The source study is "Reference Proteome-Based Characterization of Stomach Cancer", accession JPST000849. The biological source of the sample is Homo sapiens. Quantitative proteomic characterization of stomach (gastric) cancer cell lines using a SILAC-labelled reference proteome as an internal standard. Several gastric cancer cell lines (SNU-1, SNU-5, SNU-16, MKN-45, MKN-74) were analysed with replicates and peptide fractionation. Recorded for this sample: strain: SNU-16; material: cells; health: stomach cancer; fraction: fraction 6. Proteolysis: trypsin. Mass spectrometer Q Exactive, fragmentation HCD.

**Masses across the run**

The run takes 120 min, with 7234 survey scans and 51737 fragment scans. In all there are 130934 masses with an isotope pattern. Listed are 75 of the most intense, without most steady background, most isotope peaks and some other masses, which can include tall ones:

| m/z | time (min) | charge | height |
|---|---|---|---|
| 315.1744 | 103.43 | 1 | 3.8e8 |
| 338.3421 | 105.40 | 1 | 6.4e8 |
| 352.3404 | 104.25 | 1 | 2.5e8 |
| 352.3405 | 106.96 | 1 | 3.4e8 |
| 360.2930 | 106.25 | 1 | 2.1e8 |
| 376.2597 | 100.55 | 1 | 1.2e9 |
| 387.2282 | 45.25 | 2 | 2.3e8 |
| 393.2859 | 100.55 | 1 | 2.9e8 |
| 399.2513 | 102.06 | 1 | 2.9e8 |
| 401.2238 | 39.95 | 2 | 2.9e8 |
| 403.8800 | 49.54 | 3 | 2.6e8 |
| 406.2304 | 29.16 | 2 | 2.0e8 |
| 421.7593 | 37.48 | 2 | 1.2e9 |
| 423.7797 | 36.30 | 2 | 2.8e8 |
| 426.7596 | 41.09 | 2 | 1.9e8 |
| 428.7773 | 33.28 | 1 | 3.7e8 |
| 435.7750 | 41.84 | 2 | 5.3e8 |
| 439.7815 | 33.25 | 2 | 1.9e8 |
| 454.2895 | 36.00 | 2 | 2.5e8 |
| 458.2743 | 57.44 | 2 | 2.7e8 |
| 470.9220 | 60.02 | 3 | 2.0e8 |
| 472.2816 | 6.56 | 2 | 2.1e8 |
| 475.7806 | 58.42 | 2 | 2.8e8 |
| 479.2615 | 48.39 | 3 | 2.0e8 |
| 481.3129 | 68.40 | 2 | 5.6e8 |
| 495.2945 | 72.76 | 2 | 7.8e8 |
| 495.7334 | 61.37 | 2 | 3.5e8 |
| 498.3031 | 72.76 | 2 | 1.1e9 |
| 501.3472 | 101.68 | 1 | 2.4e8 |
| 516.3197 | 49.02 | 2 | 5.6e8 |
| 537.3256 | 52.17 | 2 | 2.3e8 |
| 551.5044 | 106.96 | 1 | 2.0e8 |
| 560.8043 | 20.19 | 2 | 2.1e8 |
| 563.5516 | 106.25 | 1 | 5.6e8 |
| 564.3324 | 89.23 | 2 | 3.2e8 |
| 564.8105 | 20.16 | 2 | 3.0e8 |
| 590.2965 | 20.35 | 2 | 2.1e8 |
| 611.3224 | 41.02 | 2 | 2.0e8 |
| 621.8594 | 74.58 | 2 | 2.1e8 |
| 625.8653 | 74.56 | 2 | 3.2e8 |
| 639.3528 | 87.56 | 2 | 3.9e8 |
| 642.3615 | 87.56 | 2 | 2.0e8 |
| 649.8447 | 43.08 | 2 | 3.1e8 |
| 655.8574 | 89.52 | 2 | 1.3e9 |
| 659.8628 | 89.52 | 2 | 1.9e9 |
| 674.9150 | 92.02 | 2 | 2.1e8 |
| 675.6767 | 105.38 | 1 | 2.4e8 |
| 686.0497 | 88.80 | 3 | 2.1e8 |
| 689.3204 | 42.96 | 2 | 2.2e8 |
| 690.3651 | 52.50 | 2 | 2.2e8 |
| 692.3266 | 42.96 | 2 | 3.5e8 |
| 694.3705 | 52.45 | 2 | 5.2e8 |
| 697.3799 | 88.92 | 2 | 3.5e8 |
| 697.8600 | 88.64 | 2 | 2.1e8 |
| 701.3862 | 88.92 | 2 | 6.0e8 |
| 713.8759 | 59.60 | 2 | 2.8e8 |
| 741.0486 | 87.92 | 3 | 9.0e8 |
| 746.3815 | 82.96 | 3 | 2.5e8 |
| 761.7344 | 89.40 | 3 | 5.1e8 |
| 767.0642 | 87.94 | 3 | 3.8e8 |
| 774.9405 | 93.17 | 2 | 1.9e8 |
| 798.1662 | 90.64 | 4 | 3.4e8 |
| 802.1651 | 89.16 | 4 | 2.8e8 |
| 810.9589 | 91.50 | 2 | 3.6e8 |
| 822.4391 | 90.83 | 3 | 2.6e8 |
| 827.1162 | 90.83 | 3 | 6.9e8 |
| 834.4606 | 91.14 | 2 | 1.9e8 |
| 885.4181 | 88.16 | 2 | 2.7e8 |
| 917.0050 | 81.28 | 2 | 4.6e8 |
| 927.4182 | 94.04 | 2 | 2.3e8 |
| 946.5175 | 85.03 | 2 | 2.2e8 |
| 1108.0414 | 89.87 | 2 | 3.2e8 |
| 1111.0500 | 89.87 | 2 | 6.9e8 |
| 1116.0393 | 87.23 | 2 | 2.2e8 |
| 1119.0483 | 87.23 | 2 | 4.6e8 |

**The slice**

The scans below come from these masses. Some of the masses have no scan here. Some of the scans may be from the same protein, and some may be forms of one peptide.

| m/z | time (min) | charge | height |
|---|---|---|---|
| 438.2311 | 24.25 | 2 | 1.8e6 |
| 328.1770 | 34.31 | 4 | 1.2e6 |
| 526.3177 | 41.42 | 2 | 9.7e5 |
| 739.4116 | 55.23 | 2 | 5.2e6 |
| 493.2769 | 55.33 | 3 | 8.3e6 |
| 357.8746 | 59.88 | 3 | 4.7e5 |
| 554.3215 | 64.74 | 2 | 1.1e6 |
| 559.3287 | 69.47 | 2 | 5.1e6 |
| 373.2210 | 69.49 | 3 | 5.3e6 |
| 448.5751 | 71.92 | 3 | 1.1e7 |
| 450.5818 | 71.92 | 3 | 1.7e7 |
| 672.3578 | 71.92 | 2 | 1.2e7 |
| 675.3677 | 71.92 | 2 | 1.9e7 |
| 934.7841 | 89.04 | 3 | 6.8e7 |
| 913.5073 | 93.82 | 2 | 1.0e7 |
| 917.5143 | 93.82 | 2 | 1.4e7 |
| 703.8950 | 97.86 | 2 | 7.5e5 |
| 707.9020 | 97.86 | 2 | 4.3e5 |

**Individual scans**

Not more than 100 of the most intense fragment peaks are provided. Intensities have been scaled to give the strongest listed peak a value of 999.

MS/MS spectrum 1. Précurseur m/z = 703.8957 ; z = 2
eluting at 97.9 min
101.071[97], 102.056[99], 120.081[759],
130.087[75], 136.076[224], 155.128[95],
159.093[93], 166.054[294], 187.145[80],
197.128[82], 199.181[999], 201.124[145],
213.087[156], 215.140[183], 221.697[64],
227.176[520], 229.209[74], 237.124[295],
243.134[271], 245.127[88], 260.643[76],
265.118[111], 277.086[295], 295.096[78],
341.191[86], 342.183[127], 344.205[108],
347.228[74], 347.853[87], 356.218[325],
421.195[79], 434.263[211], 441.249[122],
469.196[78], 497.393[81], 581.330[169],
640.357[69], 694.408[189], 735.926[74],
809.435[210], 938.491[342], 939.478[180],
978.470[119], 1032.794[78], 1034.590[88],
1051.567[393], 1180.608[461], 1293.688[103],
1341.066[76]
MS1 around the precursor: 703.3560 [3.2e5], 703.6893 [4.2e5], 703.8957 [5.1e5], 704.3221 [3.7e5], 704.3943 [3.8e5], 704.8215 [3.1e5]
Candidate peptides:
1. ILEIEDLFSSLK (confidence 99%)
From: Protein PALS1 (PALS1, Q8N3R9)
Fragment ions:
immonium E 102.056
immonium F 120.081
y1-NH3 130.087
a2 199.181
int. SL 201.124
int. LE-CO 215.140
b2 227.176
int. LE 243.134
y3 347.228
b3 356.218
y4 434.263
y5 581.330
y6 694.408
y7 809.435
y8 938.491
y9 1051.567
y10 1180.608
y11 1293.688

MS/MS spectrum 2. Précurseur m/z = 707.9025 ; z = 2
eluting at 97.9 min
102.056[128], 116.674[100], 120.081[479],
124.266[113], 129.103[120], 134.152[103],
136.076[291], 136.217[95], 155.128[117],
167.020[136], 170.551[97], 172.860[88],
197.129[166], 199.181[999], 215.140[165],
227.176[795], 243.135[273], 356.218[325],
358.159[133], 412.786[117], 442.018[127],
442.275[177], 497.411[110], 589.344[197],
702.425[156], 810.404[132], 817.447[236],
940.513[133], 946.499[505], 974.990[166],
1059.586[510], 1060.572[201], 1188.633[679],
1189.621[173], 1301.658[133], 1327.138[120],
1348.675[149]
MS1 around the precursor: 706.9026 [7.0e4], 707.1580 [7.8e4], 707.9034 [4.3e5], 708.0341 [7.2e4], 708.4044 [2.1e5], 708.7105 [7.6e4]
Compared with scan 1, the neutral mass is about 8.01 Da heavier. Recurring here: scan 1's b2 and b3. Shifted by that mass: scan 1's y4 to 442.275, y5 to 589.344, y6 to 702.425, y7 to 817.447, y8 to 946.499.
Candidate peptides:
1. ILEIEDLFSSLK(+8.01) (confidence 99%)
From: Protein PALS1 (PALS1, Q8N3R9)
Fragment ions:
immonium E 102.056
immonium F 120.081
y1 155.128
a2 199.181
int. LE-CO 215.140
b2 227.176
int. LE 243.135
b3 356.218
int. IED 358.159
y4 442.275
y5 589.344
y6 702.425
y7 817.447
y8 946.499
y9 1059.586
b9 1060.572
y10 1188.633

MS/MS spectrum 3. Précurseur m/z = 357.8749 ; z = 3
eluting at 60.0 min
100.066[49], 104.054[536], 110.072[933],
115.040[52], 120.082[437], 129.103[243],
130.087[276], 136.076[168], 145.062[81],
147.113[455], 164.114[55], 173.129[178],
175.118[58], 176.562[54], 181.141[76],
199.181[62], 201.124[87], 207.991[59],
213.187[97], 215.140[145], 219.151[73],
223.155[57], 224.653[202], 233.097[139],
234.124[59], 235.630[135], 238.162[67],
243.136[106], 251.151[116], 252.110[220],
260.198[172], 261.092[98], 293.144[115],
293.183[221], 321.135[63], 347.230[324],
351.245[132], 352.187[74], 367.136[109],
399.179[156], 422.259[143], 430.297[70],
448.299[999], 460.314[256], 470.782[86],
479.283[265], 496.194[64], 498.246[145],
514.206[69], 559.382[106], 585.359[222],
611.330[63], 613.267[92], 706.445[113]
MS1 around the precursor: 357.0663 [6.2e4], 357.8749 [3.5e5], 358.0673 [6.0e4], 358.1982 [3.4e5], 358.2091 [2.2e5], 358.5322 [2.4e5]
Candidate peptides:
1. MELLHPLGR(+6.02) (confidence 99%)
From: Methylmalonyl-CoA epimerase, mitochondrial (MCEE, Q96PE7)
Fragment ions:
immonium M 104.054
immonium H 110.072
y1-NH3 164.114
y1 181.141
int. EL-CO 215.140
int. LH-CO 223.155
y4²⁺ 224.653
a2 233.097
y2 238.162
int. EL 243.136
int. LH 251.151
b2 261.092
y5²⁺ 293.183
y3 351.245
b6-H2O²⁺ 352.187
y4 448.299
y5 585.359

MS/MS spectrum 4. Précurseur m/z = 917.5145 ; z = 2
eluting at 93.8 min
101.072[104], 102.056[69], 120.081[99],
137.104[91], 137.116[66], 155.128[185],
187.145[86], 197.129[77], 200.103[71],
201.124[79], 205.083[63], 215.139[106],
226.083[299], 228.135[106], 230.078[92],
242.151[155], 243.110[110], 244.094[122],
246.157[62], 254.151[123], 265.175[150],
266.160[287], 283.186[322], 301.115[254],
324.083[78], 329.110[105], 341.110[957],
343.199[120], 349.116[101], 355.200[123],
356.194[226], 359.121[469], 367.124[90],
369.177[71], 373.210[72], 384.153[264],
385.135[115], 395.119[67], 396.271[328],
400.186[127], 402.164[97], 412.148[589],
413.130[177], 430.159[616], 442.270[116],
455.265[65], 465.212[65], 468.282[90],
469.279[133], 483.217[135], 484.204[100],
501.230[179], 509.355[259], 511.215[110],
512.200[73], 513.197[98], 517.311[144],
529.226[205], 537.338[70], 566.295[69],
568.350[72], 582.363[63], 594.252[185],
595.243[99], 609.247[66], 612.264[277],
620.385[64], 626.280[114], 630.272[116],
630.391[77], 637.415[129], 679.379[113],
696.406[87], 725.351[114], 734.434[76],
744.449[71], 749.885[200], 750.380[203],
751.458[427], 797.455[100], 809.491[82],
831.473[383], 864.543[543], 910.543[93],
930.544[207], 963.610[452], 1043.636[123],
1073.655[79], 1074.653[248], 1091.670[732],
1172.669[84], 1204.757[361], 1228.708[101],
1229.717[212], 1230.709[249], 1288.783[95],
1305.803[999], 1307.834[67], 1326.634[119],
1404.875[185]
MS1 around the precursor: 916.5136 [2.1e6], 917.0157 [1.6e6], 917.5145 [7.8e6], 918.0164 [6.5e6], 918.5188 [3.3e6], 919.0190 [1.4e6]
Candidate peptides:
1. ENDAVTIQVLNQLIQK(+8.01) (confidence 99%)
From: Vacuolar protein sorting-associated protein 35 (VPS35, Q96QK1)
Fragment ions:
immonium Q 101.072
a1 102.056
y1-H2O 137.116
y1 155.128
int. TI-CO 187.145
int. TI-H2O 197.129
int. VT 201.124
int. TI 215.139
b2-H2O 226.083
int. QV 228.135
int. ND 230.078
int. IQ 242.151
int. NQ 243.110
b2 244.094
y2-H2O 265.175
y2-NH3 266.160
y2 283.186
int. NDA 301.115
b3-H2O 341.110
int. TIQ 343.199
int. LNQ 356.194
b3 359.121
y3 396.271
int. NDAV 400.186
a4 402.164
b4-H2O 412.148
b4-NH3 413.130
b4 430.159
int. VTIQ 442.270
int. QVLN 455.265
int. LNQL 469.279
a5 501.230
y4 509.355
b5-H2O 511.215
b5-NH3 512.200
b5 529.226
b6-H2O 612.264
y5-NH3 620.385
b6 630.272
y5 637.415
b7-H2O 725.351
y6-NH3 734.434
y6 751.458
y7 864.543
y8 963.610
y9-NH3 1074.653
y9 1091.670
y10 1204.757
y11-NH3 1288.783
y11 1305.803
y12 1404.875

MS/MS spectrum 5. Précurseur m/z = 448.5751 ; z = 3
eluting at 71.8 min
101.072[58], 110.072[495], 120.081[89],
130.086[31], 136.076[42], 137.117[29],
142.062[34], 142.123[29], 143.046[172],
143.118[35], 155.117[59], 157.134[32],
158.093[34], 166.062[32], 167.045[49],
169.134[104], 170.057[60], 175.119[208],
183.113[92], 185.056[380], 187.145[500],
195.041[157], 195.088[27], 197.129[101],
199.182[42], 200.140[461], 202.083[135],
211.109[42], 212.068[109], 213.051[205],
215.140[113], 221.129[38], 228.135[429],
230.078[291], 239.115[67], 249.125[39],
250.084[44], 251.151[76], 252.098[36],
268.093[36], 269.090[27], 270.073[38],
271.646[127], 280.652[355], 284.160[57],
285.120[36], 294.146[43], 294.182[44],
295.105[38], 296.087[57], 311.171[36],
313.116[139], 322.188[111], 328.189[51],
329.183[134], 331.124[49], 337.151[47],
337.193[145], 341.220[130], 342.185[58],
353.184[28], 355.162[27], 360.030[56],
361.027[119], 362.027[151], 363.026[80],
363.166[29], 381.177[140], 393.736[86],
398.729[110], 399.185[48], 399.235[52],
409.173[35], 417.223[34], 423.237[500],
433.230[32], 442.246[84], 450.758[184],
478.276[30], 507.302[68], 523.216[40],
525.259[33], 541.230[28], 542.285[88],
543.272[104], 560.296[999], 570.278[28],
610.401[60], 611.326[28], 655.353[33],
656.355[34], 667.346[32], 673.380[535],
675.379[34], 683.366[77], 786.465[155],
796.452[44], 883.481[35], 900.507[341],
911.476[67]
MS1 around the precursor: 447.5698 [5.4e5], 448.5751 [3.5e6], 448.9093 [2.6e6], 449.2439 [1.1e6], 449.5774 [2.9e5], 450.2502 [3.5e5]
Candidate peptides:
1. DNTINLIHTFR (confidence 99%)
From: Actin-related protein 2/3 complex subunit 2 (ARPC2, O15144)
Fragment ions:
immonium H 110.072
immonium F 120.081
y1-NH3 158.093
y1 175.119
int. TI-CO 187.145
int. TI-H2O 197.129
int. IN-CO 200.140
a2 202.083
b2-H2O 212.068
b2-NH3 213.051
int. TI 215.140
int. TF-CO 221.129
int. IN 228.135
b2 230.078
int. HT 239.115
int. TF 249.125
int. IH 251.151
y4-H2O²⁺ 271.646
y4²⁺ 280.652
int. NTI-H2O 311.171
b3-H2O 313.116
y2 322.188
y5-H2O²⁺ 328.189
int. NTI 329.183
b3 331.124
y5²⁺ 337.193
int. INL 341.220
y6²⁺ 393.736
y3 423.237
y7-NH3²⁺ 442.246
y7²⁺ 450.758
int. NLIH 478.276
y8²⁺ 507.302
b5-NH3 541.230
y4-H2O 542.285
y4-NH3 543.272
y4 560.296
y5-NH3 656.355
y5 673.380
y6 786.465
y7-NH3 883.481
y7 900.507

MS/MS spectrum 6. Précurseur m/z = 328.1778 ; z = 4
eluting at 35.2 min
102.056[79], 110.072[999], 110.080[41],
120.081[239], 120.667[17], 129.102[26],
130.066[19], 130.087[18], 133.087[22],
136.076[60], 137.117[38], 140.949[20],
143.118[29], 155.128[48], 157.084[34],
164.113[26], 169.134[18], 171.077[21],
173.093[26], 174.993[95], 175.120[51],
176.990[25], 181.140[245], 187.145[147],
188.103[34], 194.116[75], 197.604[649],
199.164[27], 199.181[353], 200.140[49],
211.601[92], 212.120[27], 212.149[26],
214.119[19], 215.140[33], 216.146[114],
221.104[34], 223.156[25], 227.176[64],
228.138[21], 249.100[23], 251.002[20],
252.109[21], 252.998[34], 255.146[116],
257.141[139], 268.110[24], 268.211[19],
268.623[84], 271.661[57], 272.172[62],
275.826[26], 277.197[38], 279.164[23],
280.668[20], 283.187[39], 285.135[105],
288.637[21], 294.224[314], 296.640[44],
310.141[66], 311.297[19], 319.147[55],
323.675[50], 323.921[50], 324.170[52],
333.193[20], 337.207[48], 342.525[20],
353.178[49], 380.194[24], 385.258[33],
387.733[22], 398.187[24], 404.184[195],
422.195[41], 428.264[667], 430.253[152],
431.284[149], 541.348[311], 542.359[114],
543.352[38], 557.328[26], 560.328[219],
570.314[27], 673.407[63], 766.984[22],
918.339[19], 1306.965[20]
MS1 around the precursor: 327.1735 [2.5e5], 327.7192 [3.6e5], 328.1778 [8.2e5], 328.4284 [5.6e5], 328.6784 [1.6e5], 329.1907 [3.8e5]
Candidate peptides:
1. HFHNTLEHLR(+6.02) (confidence 99%)
From: Vacuolar protein sorting-associated protein 35 (VPS35, Q96QK1)
Fragment ions:
immonium E 102.056
immonium H 110.072
immonium F 120.081
y1-NH3 164.113
y1 181.140
int. TL-CO 187.145
b3²⁺ 211.601
int. TL 215.140
y3²⁺ 216.146
int. HN 252.109
a2 257.141
b4²⁺ 268.623
y4-H2O²⁺ 271.661
y2-NH3 277.197
y4²⁺ 280.668
b2 285.135
y2 294.224
b5-H2O²⁺ 310.141
b5²⁺ 319.147
prec-H2O⁴⁺ 323.675
prec-NH3⁴⁺ 323.921
prec-NH3⁴⁺ iso1 324.170
y5²⁺ 337.207
y8³⁺ 342.525
int. LEH 380.194
y6²⁺ 387.733
b3-H2O 404.184
b3 422.195
y3 431.284
y4 560.328
y5 673.407

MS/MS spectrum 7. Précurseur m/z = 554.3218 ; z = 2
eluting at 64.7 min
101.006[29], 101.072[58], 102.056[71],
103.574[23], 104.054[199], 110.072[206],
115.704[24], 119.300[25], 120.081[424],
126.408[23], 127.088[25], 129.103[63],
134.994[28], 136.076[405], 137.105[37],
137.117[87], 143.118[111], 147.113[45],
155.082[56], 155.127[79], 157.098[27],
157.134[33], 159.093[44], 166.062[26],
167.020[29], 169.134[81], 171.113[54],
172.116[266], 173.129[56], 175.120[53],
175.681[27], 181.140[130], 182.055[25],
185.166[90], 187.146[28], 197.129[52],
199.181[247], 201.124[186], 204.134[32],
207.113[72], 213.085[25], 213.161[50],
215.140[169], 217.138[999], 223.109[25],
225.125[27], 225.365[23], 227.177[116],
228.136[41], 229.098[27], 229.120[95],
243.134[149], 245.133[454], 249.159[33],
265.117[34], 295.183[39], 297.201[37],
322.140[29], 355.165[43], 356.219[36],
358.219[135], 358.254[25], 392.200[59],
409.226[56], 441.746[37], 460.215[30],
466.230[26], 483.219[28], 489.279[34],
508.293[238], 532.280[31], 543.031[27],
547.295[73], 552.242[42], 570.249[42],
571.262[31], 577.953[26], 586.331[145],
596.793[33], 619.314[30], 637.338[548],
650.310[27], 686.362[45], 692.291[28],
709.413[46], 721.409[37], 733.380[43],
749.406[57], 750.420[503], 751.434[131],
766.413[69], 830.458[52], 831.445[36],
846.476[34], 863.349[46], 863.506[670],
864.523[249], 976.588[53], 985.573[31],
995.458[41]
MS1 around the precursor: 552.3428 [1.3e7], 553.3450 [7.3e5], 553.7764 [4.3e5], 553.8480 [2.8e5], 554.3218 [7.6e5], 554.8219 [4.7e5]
Candidate peptides:
1. MILLEVNNR(+6.02) (confidence 99%)
From: Actin-related protein 2/3 complex subunit 2 (ARPC2, O15144)
Fragment ions:
immonium E 102.056
immonium M 104.054
y1 181.140
int. IL-CO 199.181
int. EV-CO 201.124
int. LE-CO 215.140
a2 217.138
int. LE-H2O 225.125
int. IL 227.177
int. EV 229.120
int. LE 243.134
b2 245.133
y2 295.183
int. LLE 356.219
b3 358.219
y3-NH3 392.200
y3 409.226
y4 508.293
y5 637.338
y6 750.420
y7-NH3 846.476
y7 863.506
y8 976.588

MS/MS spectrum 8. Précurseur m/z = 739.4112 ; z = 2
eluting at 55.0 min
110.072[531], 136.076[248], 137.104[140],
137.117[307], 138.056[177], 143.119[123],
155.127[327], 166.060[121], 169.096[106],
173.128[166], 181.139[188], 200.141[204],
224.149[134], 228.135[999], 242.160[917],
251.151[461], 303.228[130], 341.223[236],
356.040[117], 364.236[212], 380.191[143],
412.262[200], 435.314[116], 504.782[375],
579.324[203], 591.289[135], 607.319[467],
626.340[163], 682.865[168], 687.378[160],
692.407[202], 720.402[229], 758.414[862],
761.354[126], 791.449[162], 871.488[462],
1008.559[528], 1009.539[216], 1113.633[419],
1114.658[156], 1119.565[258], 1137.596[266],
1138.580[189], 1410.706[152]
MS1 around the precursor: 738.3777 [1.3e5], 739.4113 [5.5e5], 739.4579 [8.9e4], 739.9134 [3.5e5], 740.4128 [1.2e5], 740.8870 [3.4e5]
Candidate peptides:
1. LNLEHIATSSAVSK(+8.01) (confidence 99%)
From: Vacuolar protein sorting-associated protein 35 (VPS35, Q96QK1)
Fragment ions:
immonium H 110.072
y1-H2O 137.117
y1 155.127
a2 200.141
y2-H2O 224.149
b2 228.135
y2 242.160
int. HI 251.151
b3 341.223
int. LEH 380.191
y4 412.262
y10²⁺ 504.782
a5 579.324
b5 607.319
y13²⁺ 682.865
y7 687.378
a6 692.407
b6 720.402
y8 758.414
b7 791.449
y9 871.488
y10 1008.559
b11-H2O 1119.565
b11 1137.596

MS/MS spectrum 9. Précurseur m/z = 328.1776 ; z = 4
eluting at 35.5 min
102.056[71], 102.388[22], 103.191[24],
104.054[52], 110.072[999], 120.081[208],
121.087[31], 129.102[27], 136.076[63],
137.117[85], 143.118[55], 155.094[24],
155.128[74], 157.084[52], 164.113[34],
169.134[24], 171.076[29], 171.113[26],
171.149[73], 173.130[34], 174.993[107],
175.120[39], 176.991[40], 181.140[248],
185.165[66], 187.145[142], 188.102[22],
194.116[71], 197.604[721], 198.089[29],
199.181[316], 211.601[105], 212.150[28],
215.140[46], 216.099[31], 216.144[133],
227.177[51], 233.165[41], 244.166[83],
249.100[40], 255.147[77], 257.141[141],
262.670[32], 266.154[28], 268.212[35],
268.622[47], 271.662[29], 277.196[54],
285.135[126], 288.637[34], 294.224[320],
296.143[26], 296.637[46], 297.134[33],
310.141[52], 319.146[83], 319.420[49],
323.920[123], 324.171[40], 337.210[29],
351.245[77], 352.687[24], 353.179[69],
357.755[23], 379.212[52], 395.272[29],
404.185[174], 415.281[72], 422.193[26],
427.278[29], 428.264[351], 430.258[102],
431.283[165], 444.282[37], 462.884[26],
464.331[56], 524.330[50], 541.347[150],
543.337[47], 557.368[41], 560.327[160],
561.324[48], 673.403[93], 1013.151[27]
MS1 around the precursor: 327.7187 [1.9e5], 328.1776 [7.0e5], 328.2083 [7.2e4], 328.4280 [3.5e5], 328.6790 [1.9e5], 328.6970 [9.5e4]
The same precursor as scan 6 and at about the same time. Recurring here: that scan's b5²⁺, y1, y2, y3, y3²⁺, y4, y5 and y5²⁺.
Candidate peptides:
1. HFHNTLEHLR(+6.02) (confidence 99%)
From: Vacuolar protein sorting-associated protein 35 (VPS35, Q96QK1)
Fragment ions:
immonium E 102.056
immonium H 110.072
immonium F 120.081
y1-NH3 164.113
y1 181.140
int. TL-CO 187.145
int. NT-CO 188.102
int. NT-H2O 198.089
b3²⁺ 211.601
int. TL 215.140
int. NT 216.099
y3²⁺ 216.144
a2 257.141
b4²⁺ 268.622
y4-H2O²⁺ 271.662
y2-NH3 277.196
b2 285.135
y2 294.224
b5-H2O²⁺ 310.141
b5²⁺ 319.146
prec-NH3⁴⁺ 323.920
prec-NH3⁴⁺ iso1 324.171
y5²⁺ 337.210
b3-H2O 404.185
b3 422.193
y3 431.283
y4 560.327
y5 673.403

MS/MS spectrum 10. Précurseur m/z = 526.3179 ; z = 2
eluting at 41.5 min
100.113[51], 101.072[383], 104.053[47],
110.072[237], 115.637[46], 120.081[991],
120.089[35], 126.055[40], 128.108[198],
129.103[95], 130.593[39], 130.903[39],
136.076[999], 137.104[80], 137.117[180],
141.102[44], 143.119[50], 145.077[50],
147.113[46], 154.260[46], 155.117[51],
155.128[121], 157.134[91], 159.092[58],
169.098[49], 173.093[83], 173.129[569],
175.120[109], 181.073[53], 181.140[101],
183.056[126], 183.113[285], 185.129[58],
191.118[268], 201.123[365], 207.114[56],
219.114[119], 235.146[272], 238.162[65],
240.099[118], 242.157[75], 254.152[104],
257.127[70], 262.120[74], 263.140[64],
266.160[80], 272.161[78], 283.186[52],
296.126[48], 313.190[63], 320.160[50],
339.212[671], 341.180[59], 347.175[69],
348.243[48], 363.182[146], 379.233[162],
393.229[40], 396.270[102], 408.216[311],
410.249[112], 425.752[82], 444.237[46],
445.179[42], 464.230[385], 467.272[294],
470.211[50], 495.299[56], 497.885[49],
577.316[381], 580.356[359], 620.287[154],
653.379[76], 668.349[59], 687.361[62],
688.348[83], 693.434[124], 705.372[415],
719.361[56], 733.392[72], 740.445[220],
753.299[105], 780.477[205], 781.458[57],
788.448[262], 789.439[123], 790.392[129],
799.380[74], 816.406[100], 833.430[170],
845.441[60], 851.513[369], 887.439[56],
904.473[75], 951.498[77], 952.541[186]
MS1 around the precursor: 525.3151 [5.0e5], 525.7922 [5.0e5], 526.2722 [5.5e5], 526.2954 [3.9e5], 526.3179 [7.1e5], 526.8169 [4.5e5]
Candidate peptides:
1. VTASLLGAPSK(+8.01) (confidence 99%)
From: Serine/threonine-protein kinase MRCK beta (CDC42BPB, Q9Y5S2)
Fragment ions:
y1-H2O 137.117
y1 155.128
a2 173.129
b2-H2O 183.113
b2 201.123
y2 242.157
b3-H2O 254.152
b3 272.161
y3 339.212
b4-H2O 341.180
y4-NH3 393.229
y4 410.249
y5 467.272
y6 580.356
y7 693.434
y8 780.477
y9 851.513
y10 952.541

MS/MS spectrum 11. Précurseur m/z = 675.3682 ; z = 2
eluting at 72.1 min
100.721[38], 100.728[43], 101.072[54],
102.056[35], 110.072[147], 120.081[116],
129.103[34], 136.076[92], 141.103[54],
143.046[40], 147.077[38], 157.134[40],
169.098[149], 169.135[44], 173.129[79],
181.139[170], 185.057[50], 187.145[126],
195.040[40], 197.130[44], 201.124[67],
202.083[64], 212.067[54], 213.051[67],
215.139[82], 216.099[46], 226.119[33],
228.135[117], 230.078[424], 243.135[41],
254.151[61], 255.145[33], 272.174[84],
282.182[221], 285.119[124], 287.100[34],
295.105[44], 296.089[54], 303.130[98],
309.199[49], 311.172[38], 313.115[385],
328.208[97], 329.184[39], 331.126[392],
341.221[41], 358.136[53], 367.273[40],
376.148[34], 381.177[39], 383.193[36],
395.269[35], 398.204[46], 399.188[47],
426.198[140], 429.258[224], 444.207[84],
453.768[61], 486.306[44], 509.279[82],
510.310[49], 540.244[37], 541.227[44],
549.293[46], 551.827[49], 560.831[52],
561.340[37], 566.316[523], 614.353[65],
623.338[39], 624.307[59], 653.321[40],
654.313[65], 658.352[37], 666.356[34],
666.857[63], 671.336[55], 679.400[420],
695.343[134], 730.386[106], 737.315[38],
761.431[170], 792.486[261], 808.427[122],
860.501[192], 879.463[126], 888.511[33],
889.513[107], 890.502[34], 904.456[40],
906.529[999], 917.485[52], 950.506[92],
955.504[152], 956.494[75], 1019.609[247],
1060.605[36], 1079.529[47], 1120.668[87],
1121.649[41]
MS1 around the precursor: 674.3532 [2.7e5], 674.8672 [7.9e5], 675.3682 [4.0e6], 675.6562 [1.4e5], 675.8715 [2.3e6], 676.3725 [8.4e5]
Relative to scan 5, the neutral mass is about 6.02 Da heavier. Shared peaks include scan 5's b2 and b3. Shifted by that mass: scan 5's y1 to 181.139, y2 to 328.208, y3 to 429.258, y4 to 566.316, y5 to 679.400.
Candidate peptides:
1. DNTINLIHTFR(+6.02) (confidence 99%)
From: Actin-related protein 2/3 complex subunit 2 (ARPC2, O15144)
Fragment ions:
immonium H 110.072
immonium F 120.081
y1 181.139
int. TI-CO 187.145
int. TI-H2O 197.130
a2 202.083
b2-H2O 212.067
b2-NH3 213.051
int. TI 215.139
int. NT 216.099
int. IN 228.135
b2 230.078
a3 303.130
int. NTI-H2O 311.172
b3-H2O 313.115
y2 328.208
int. NTI 329.184
b3 331.126
int. INL 341.221
b4-H2O 426.198
y3 429.258
b4 444.207
y7²⁺ 453.768
y8²⁺ 510.310
b5-H2O 540.244
b5-NH3 541.227
y4-NH3 549.293
y9-H2O²⁺ 551.827
y9²⁺ 560.831
y4 566.316
b6-H2O 653.321
b6-NH3 654.313
prec-H2O²⁺ 666.356
prec-NH3²⁺ 666.857
b6 671.336
y5 679.400
y6 792.486
y7-H2O 888.511
b8-NH3 904.456
y7 906.529
y8 1019.609
y9 1120.668

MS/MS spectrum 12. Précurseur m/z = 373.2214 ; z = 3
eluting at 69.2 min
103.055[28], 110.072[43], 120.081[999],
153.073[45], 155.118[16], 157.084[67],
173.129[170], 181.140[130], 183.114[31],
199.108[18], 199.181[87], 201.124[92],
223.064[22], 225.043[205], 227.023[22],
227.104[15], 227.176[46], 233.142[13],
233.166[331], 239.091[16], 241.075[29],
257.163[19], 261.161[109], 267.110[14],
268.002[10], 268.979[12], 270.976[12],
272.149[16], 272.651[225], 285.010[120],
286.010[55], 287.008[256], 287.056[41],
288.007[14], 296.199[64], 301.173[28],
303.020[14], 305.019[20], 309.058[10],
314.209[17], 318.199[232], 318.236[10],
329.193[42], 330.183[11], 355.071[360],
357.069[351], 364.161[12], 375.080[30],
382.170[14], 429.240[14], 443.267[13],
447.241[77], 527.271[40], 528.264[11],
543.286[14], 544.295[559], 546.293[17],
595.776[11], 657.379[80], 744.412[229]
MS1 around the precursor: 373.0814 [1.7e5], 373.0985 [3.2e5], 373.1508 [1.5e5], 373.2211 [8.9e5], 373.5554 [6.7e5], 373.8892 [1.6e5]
Candidate peptides:
1. FLLSLPEHR(+6.02) (confidence 99%)
From: 26S proteasome non-ATPase regulatory subunit 6 (PSMD6, Q15008)
Fragment ions:
immonium H 110.072
immonium F 120.081
int. LS-CO 173.129
y1 181.140
int. LS-H2O 183.114
int. PE-CO 199.108
int. LL-CO 199.181
int. LS 201.124
int. PE 227.104
int. LL 227.176
a2 233.166
b2 261.161
int. EH 267.110
y4²⁺ 272.651
int. LLS-H2O 296.199
y2-NH3 301.173
int. LLS 314.209
y2 318.199
y5²⁺ 329.193
int. PEH 364.161
b4-H2O 443.267
y3 447.241
y4-NH3 527.271
y4 544.295
y5 657.379
y6 744.412

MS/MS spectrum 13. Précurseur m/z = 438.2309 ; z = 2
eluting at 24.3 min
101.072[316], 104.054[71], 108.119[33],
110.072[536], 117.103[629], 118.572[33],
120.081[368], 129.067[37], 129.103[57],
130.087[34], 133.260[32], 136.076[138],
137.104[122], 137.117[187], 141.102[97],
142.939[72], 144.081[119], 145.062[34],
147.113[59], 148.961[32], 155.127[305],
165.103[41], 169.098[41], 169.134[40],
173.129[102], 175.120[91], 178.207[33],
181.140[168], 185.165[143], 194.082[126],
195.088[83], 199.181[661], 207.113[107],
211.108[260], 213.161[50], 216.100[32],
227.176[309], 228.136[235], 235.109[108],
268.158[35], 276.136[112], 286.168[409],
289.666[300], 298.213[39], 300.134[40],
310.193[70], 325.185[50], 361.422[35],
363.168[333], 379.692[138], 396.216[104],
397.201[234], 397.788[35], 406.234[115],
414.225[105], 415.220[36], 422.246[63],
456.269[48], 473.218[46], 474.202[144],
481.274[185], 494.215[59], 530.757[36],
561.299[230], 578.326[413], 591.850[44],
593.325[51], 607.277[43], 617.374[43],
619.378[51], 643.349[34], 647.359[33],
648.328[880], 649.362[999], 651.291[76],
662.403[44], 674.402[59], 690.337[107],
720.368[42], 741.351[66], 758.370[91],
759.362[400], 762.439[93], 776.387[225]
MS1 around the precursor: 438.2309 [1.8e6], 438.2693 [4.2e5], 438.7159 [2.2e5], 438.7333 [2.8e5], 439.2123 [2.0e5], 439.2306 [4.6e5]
Candidate peptides:
1. VQSFQMK(+8.01) (confidence 99%)
From: Vacuolar protein sorting-associated protein 35 (VPS35, Q96QK1)
Fragment ions:
immonium Q 101.072
immonium M 104.054
immonium F 120.081
y1-H2O 137.117
y1 155.127
b2-NH3 211.108
b2 228.136
y2-H2O 268.158
y2 286.168
int. QSF 363.168
y6-H2O²⁺ 379.692
y3-H2O 396.216
y3-NH3 397.201
y3 414.225
y4 561.299
y5 648.328
y6-H2O 758.370
y6-NH3 759.362
y6 776.387

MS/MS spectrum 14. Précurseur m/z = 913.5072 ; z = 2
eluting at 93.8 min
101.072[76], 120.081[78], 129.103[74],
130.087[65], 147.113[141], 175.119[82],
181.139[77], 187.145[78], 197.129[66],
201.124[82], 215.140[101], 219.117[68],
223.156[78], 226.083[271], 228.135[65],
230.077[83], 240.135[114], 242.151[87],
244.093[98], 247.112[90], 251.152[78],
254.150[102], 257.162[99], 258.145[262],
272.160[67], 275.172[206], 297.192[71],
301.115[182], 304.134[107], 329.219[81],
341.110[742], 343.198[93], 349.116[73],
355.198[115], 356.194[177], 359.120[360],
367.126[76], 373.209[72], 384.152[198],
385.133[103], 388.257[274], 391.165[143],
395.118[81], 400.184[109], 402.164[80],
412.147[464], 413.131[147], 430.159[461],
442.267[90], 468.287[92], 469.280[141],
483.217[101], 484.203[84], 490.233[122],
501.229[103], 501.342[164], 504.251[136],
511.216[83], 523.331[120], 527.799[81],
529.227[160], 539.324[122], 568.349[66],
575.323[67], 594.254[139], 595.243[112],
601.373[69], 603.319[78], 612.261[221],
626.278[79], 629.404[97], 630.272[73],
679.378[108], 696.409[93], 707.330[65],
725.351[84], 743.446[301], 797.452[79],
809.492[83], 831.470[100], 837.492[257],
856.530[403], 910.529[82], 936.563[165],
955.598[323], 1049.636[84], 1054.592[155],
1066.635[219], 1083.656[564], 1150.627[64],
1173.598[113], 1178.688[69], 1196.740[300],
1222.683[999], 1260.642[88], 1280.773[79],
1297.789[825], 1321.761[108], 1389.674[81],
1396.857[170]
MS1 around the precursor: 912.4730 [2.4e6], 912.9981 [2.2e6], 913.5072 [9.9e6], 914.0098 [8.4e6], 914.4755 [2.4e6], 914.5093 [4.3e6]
Against scan 4, the neutral mass is about 8.01 Da lighter. The peaks in common include that scan's b2, b3, b4, b5 and b6. Shifted by that mass: scan 4's y1 to 147.113, y2 to 275.172, y3 to 388.257, y4 to 501.342, y5 to 629.404.
Candidate peptides:
1. ENDAVTIQVLNQLIQK (confidence 99%)
From: Vacuolar protein sorting-associated protein 35 (VPS35, Q96QK1)
Fragment ions:
immonium Q 101.072
y1-H2O 129.103
y1-NH3 130.087
y1 147.113
int. TI-CO 187.145
int. TI-H2O 197.129
int. VT 201.124
int. TI 215.140
b2-H2O 226.083
int. QV 228.135
int. ND 230.077
int. IQ 242.151
b2 244.093
int. AVT-H2O 254.150
y2-H2O 257.162
y2-NH3 258.145
int. AVT 272.160
y2 275.172
int. NDA 301.115
b3-H2O 341.110
int. TIQ 343.198
int. LNQ 356.194
b3 359.120
y3 388.257
int. NDAV 400.184
a4 402.164
b4-H2O 412.147
b4-NH3 413.131
b4 430.159
int. VTIQ 442.267
int. LNQL 469.280
a5 501.229
y4 501.342
b5-H2O 511.216
b5 529.227
b6-H2O 612.261
y5 629.404
b6 630.272
b7-H2O 725.351
y6 743.446
y7 856.530
y8 955.598
y9-NH3 1066.635
y9 1083.656
y10 1196.740
y11-NH3 1280.773
y11 1297.789
y12 1396.857

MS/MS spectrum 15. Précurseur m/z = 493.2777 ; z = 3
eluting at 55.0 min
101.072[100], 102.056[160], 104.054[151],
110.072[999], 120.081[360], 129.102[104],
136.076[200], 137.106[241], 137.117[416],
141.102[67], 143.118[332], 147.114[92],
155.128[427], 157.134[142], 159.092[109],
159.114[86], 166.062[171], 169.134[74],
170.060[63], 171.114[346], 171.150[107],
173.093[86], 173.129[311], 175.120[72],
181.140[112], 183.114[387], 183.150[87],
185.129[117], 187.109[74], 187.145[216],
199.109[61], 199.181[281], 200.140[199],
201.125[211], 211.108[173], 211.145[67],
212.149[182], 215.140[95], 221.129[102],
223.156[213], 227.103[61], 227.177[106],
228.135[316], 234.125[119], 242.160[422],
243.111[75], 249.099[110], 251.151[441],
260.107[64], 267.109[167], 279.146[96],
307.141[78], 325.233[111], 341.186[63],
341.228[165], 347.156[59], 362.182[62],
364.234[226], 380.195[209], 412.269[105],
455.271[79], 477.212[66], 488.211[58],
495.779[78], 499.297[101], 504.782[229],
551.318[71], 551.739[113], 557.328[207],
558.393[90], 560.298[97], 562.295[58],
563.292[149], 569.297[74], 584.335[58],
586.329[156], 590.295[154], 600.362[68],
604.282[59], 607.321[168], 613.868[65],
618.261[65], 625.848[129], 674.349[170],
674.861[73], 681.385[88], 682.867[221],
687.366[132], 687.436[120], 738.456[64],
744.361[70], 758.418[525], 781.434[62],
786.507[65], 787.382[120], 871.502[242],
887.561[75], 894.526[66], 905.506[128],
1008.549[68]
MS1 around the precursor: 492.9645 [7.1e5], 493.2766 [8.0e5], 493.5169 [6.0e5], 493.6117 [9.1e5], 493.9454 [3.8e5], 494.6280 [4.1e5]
The same neutral mass as scan 8, at another charge and at about the same time. Recurring here: scan 8's y2, y4, y7, y8, y9, y10, y10²⁺ and y13²⁺.
Candidate peptides:
1. LNLEHIATSSAVSK(+8.01) (confidence 99%)
From: Vacuolar protein sorting-associated protein 35 (VPS35, Q96QK1)
Fragment ions:
immonium E 102.056
immonium H 110.072
y1-H2O 137.117
y1 155.128
a2 200.140
b2-NH3 211.108
b2 228.135
y2 242.160
y3 341.228
int. ATSS 347.156
int. LEH-H2O 362.182
int. LEH 380.195
y4 412.269
y10-H2O²⁺ 495.779
y5 499.297
y10²⁺ 504.782
b11-H2O²⁺ 560.298
b11²⁺ 569.297
y6 586.329
b5-NH3 590.295
b5 607.321
y12²⁺ 625.848
y13-NH3²⁺ 674.349
y13²⁺ 682.867
y7 687.366
y8 758.418
y9 871.502
y10 1008.549

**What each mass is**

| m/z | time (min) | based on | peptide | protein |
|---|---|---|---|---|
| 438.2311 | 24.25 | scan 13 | VQSFQMK(+8.01) | VPS35 |
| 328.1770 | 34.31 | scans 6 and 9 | HFHNTLEHLR(+6.02) | VPS35 |
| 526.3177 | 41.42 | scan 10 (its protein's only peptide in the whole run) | VTASLLGAPSK(+8.01) | CDC42BPB (rests on one peptide) |
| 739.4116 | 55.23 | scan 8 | LNLEHIATSSAVSK(+8.01) | VPS35 |
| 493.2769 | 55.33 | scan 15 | LNLEHIATSSAVSK(+8.01) | VPS35 |
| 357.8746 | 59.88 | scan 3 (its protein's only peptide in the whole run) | MELLHPLGR(+6.02) | MCEE (rests on one peptide) |
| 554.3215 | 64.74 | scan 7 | MILLEVNNR(+6.02) | ARPC2 |
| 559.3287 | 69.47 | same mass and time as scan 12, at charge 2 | FLLSLPEHR(+6.02) | PSMD6 |
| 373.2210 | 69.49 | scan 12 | FLLSLPEHR(+6.02) | PSMD6 |
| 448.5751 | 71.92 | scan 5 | DNTINLIHTFR | ARPC2 |
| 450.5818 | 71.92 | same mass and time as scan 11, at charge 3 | DNTINLIHTFR(+6.02) | ARPC2 |
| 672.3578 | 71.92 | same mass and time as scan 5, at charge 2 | DNTINLIHTFR | ARPC2 |
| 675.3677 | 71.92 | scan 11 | DNTINLIHTFR(+6.02) | ARPC2 |
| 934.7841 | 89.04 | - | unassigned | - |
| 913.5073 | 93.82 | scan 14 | ENDAVTIQVLNQLIQK | VPS35 |
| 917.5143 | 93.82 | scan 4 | ENDAVTIQVLNQLIQK(+8.01) | VPS35 |
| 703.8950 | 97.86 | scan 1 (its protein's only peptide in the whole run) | ILEIEDLFSSLK | PALS1 (rests on one peptide) |
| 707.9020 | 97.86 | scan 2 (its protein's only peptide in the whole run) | ILEIEDLFSSLK(+8.01) | PALS1 (rests on one peptide) |

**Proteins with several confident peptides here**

- Scans 4, 6, 8, 9, 13, 14 and 15: 4 peptides of Vacuolar protein sorting-associated protein 35 (VPS35, Q96QK1). These scans cover residues 25-31, 383-396, 734-749 and 769-778 of its 796 residues.
- Scans 5, 7 and 11: 2 peptides of Actin-related protein 2/3 complex subunit 2 (ARPC2, O15144). These scans cover residues 1-9 and 238-248 of its 300 residues.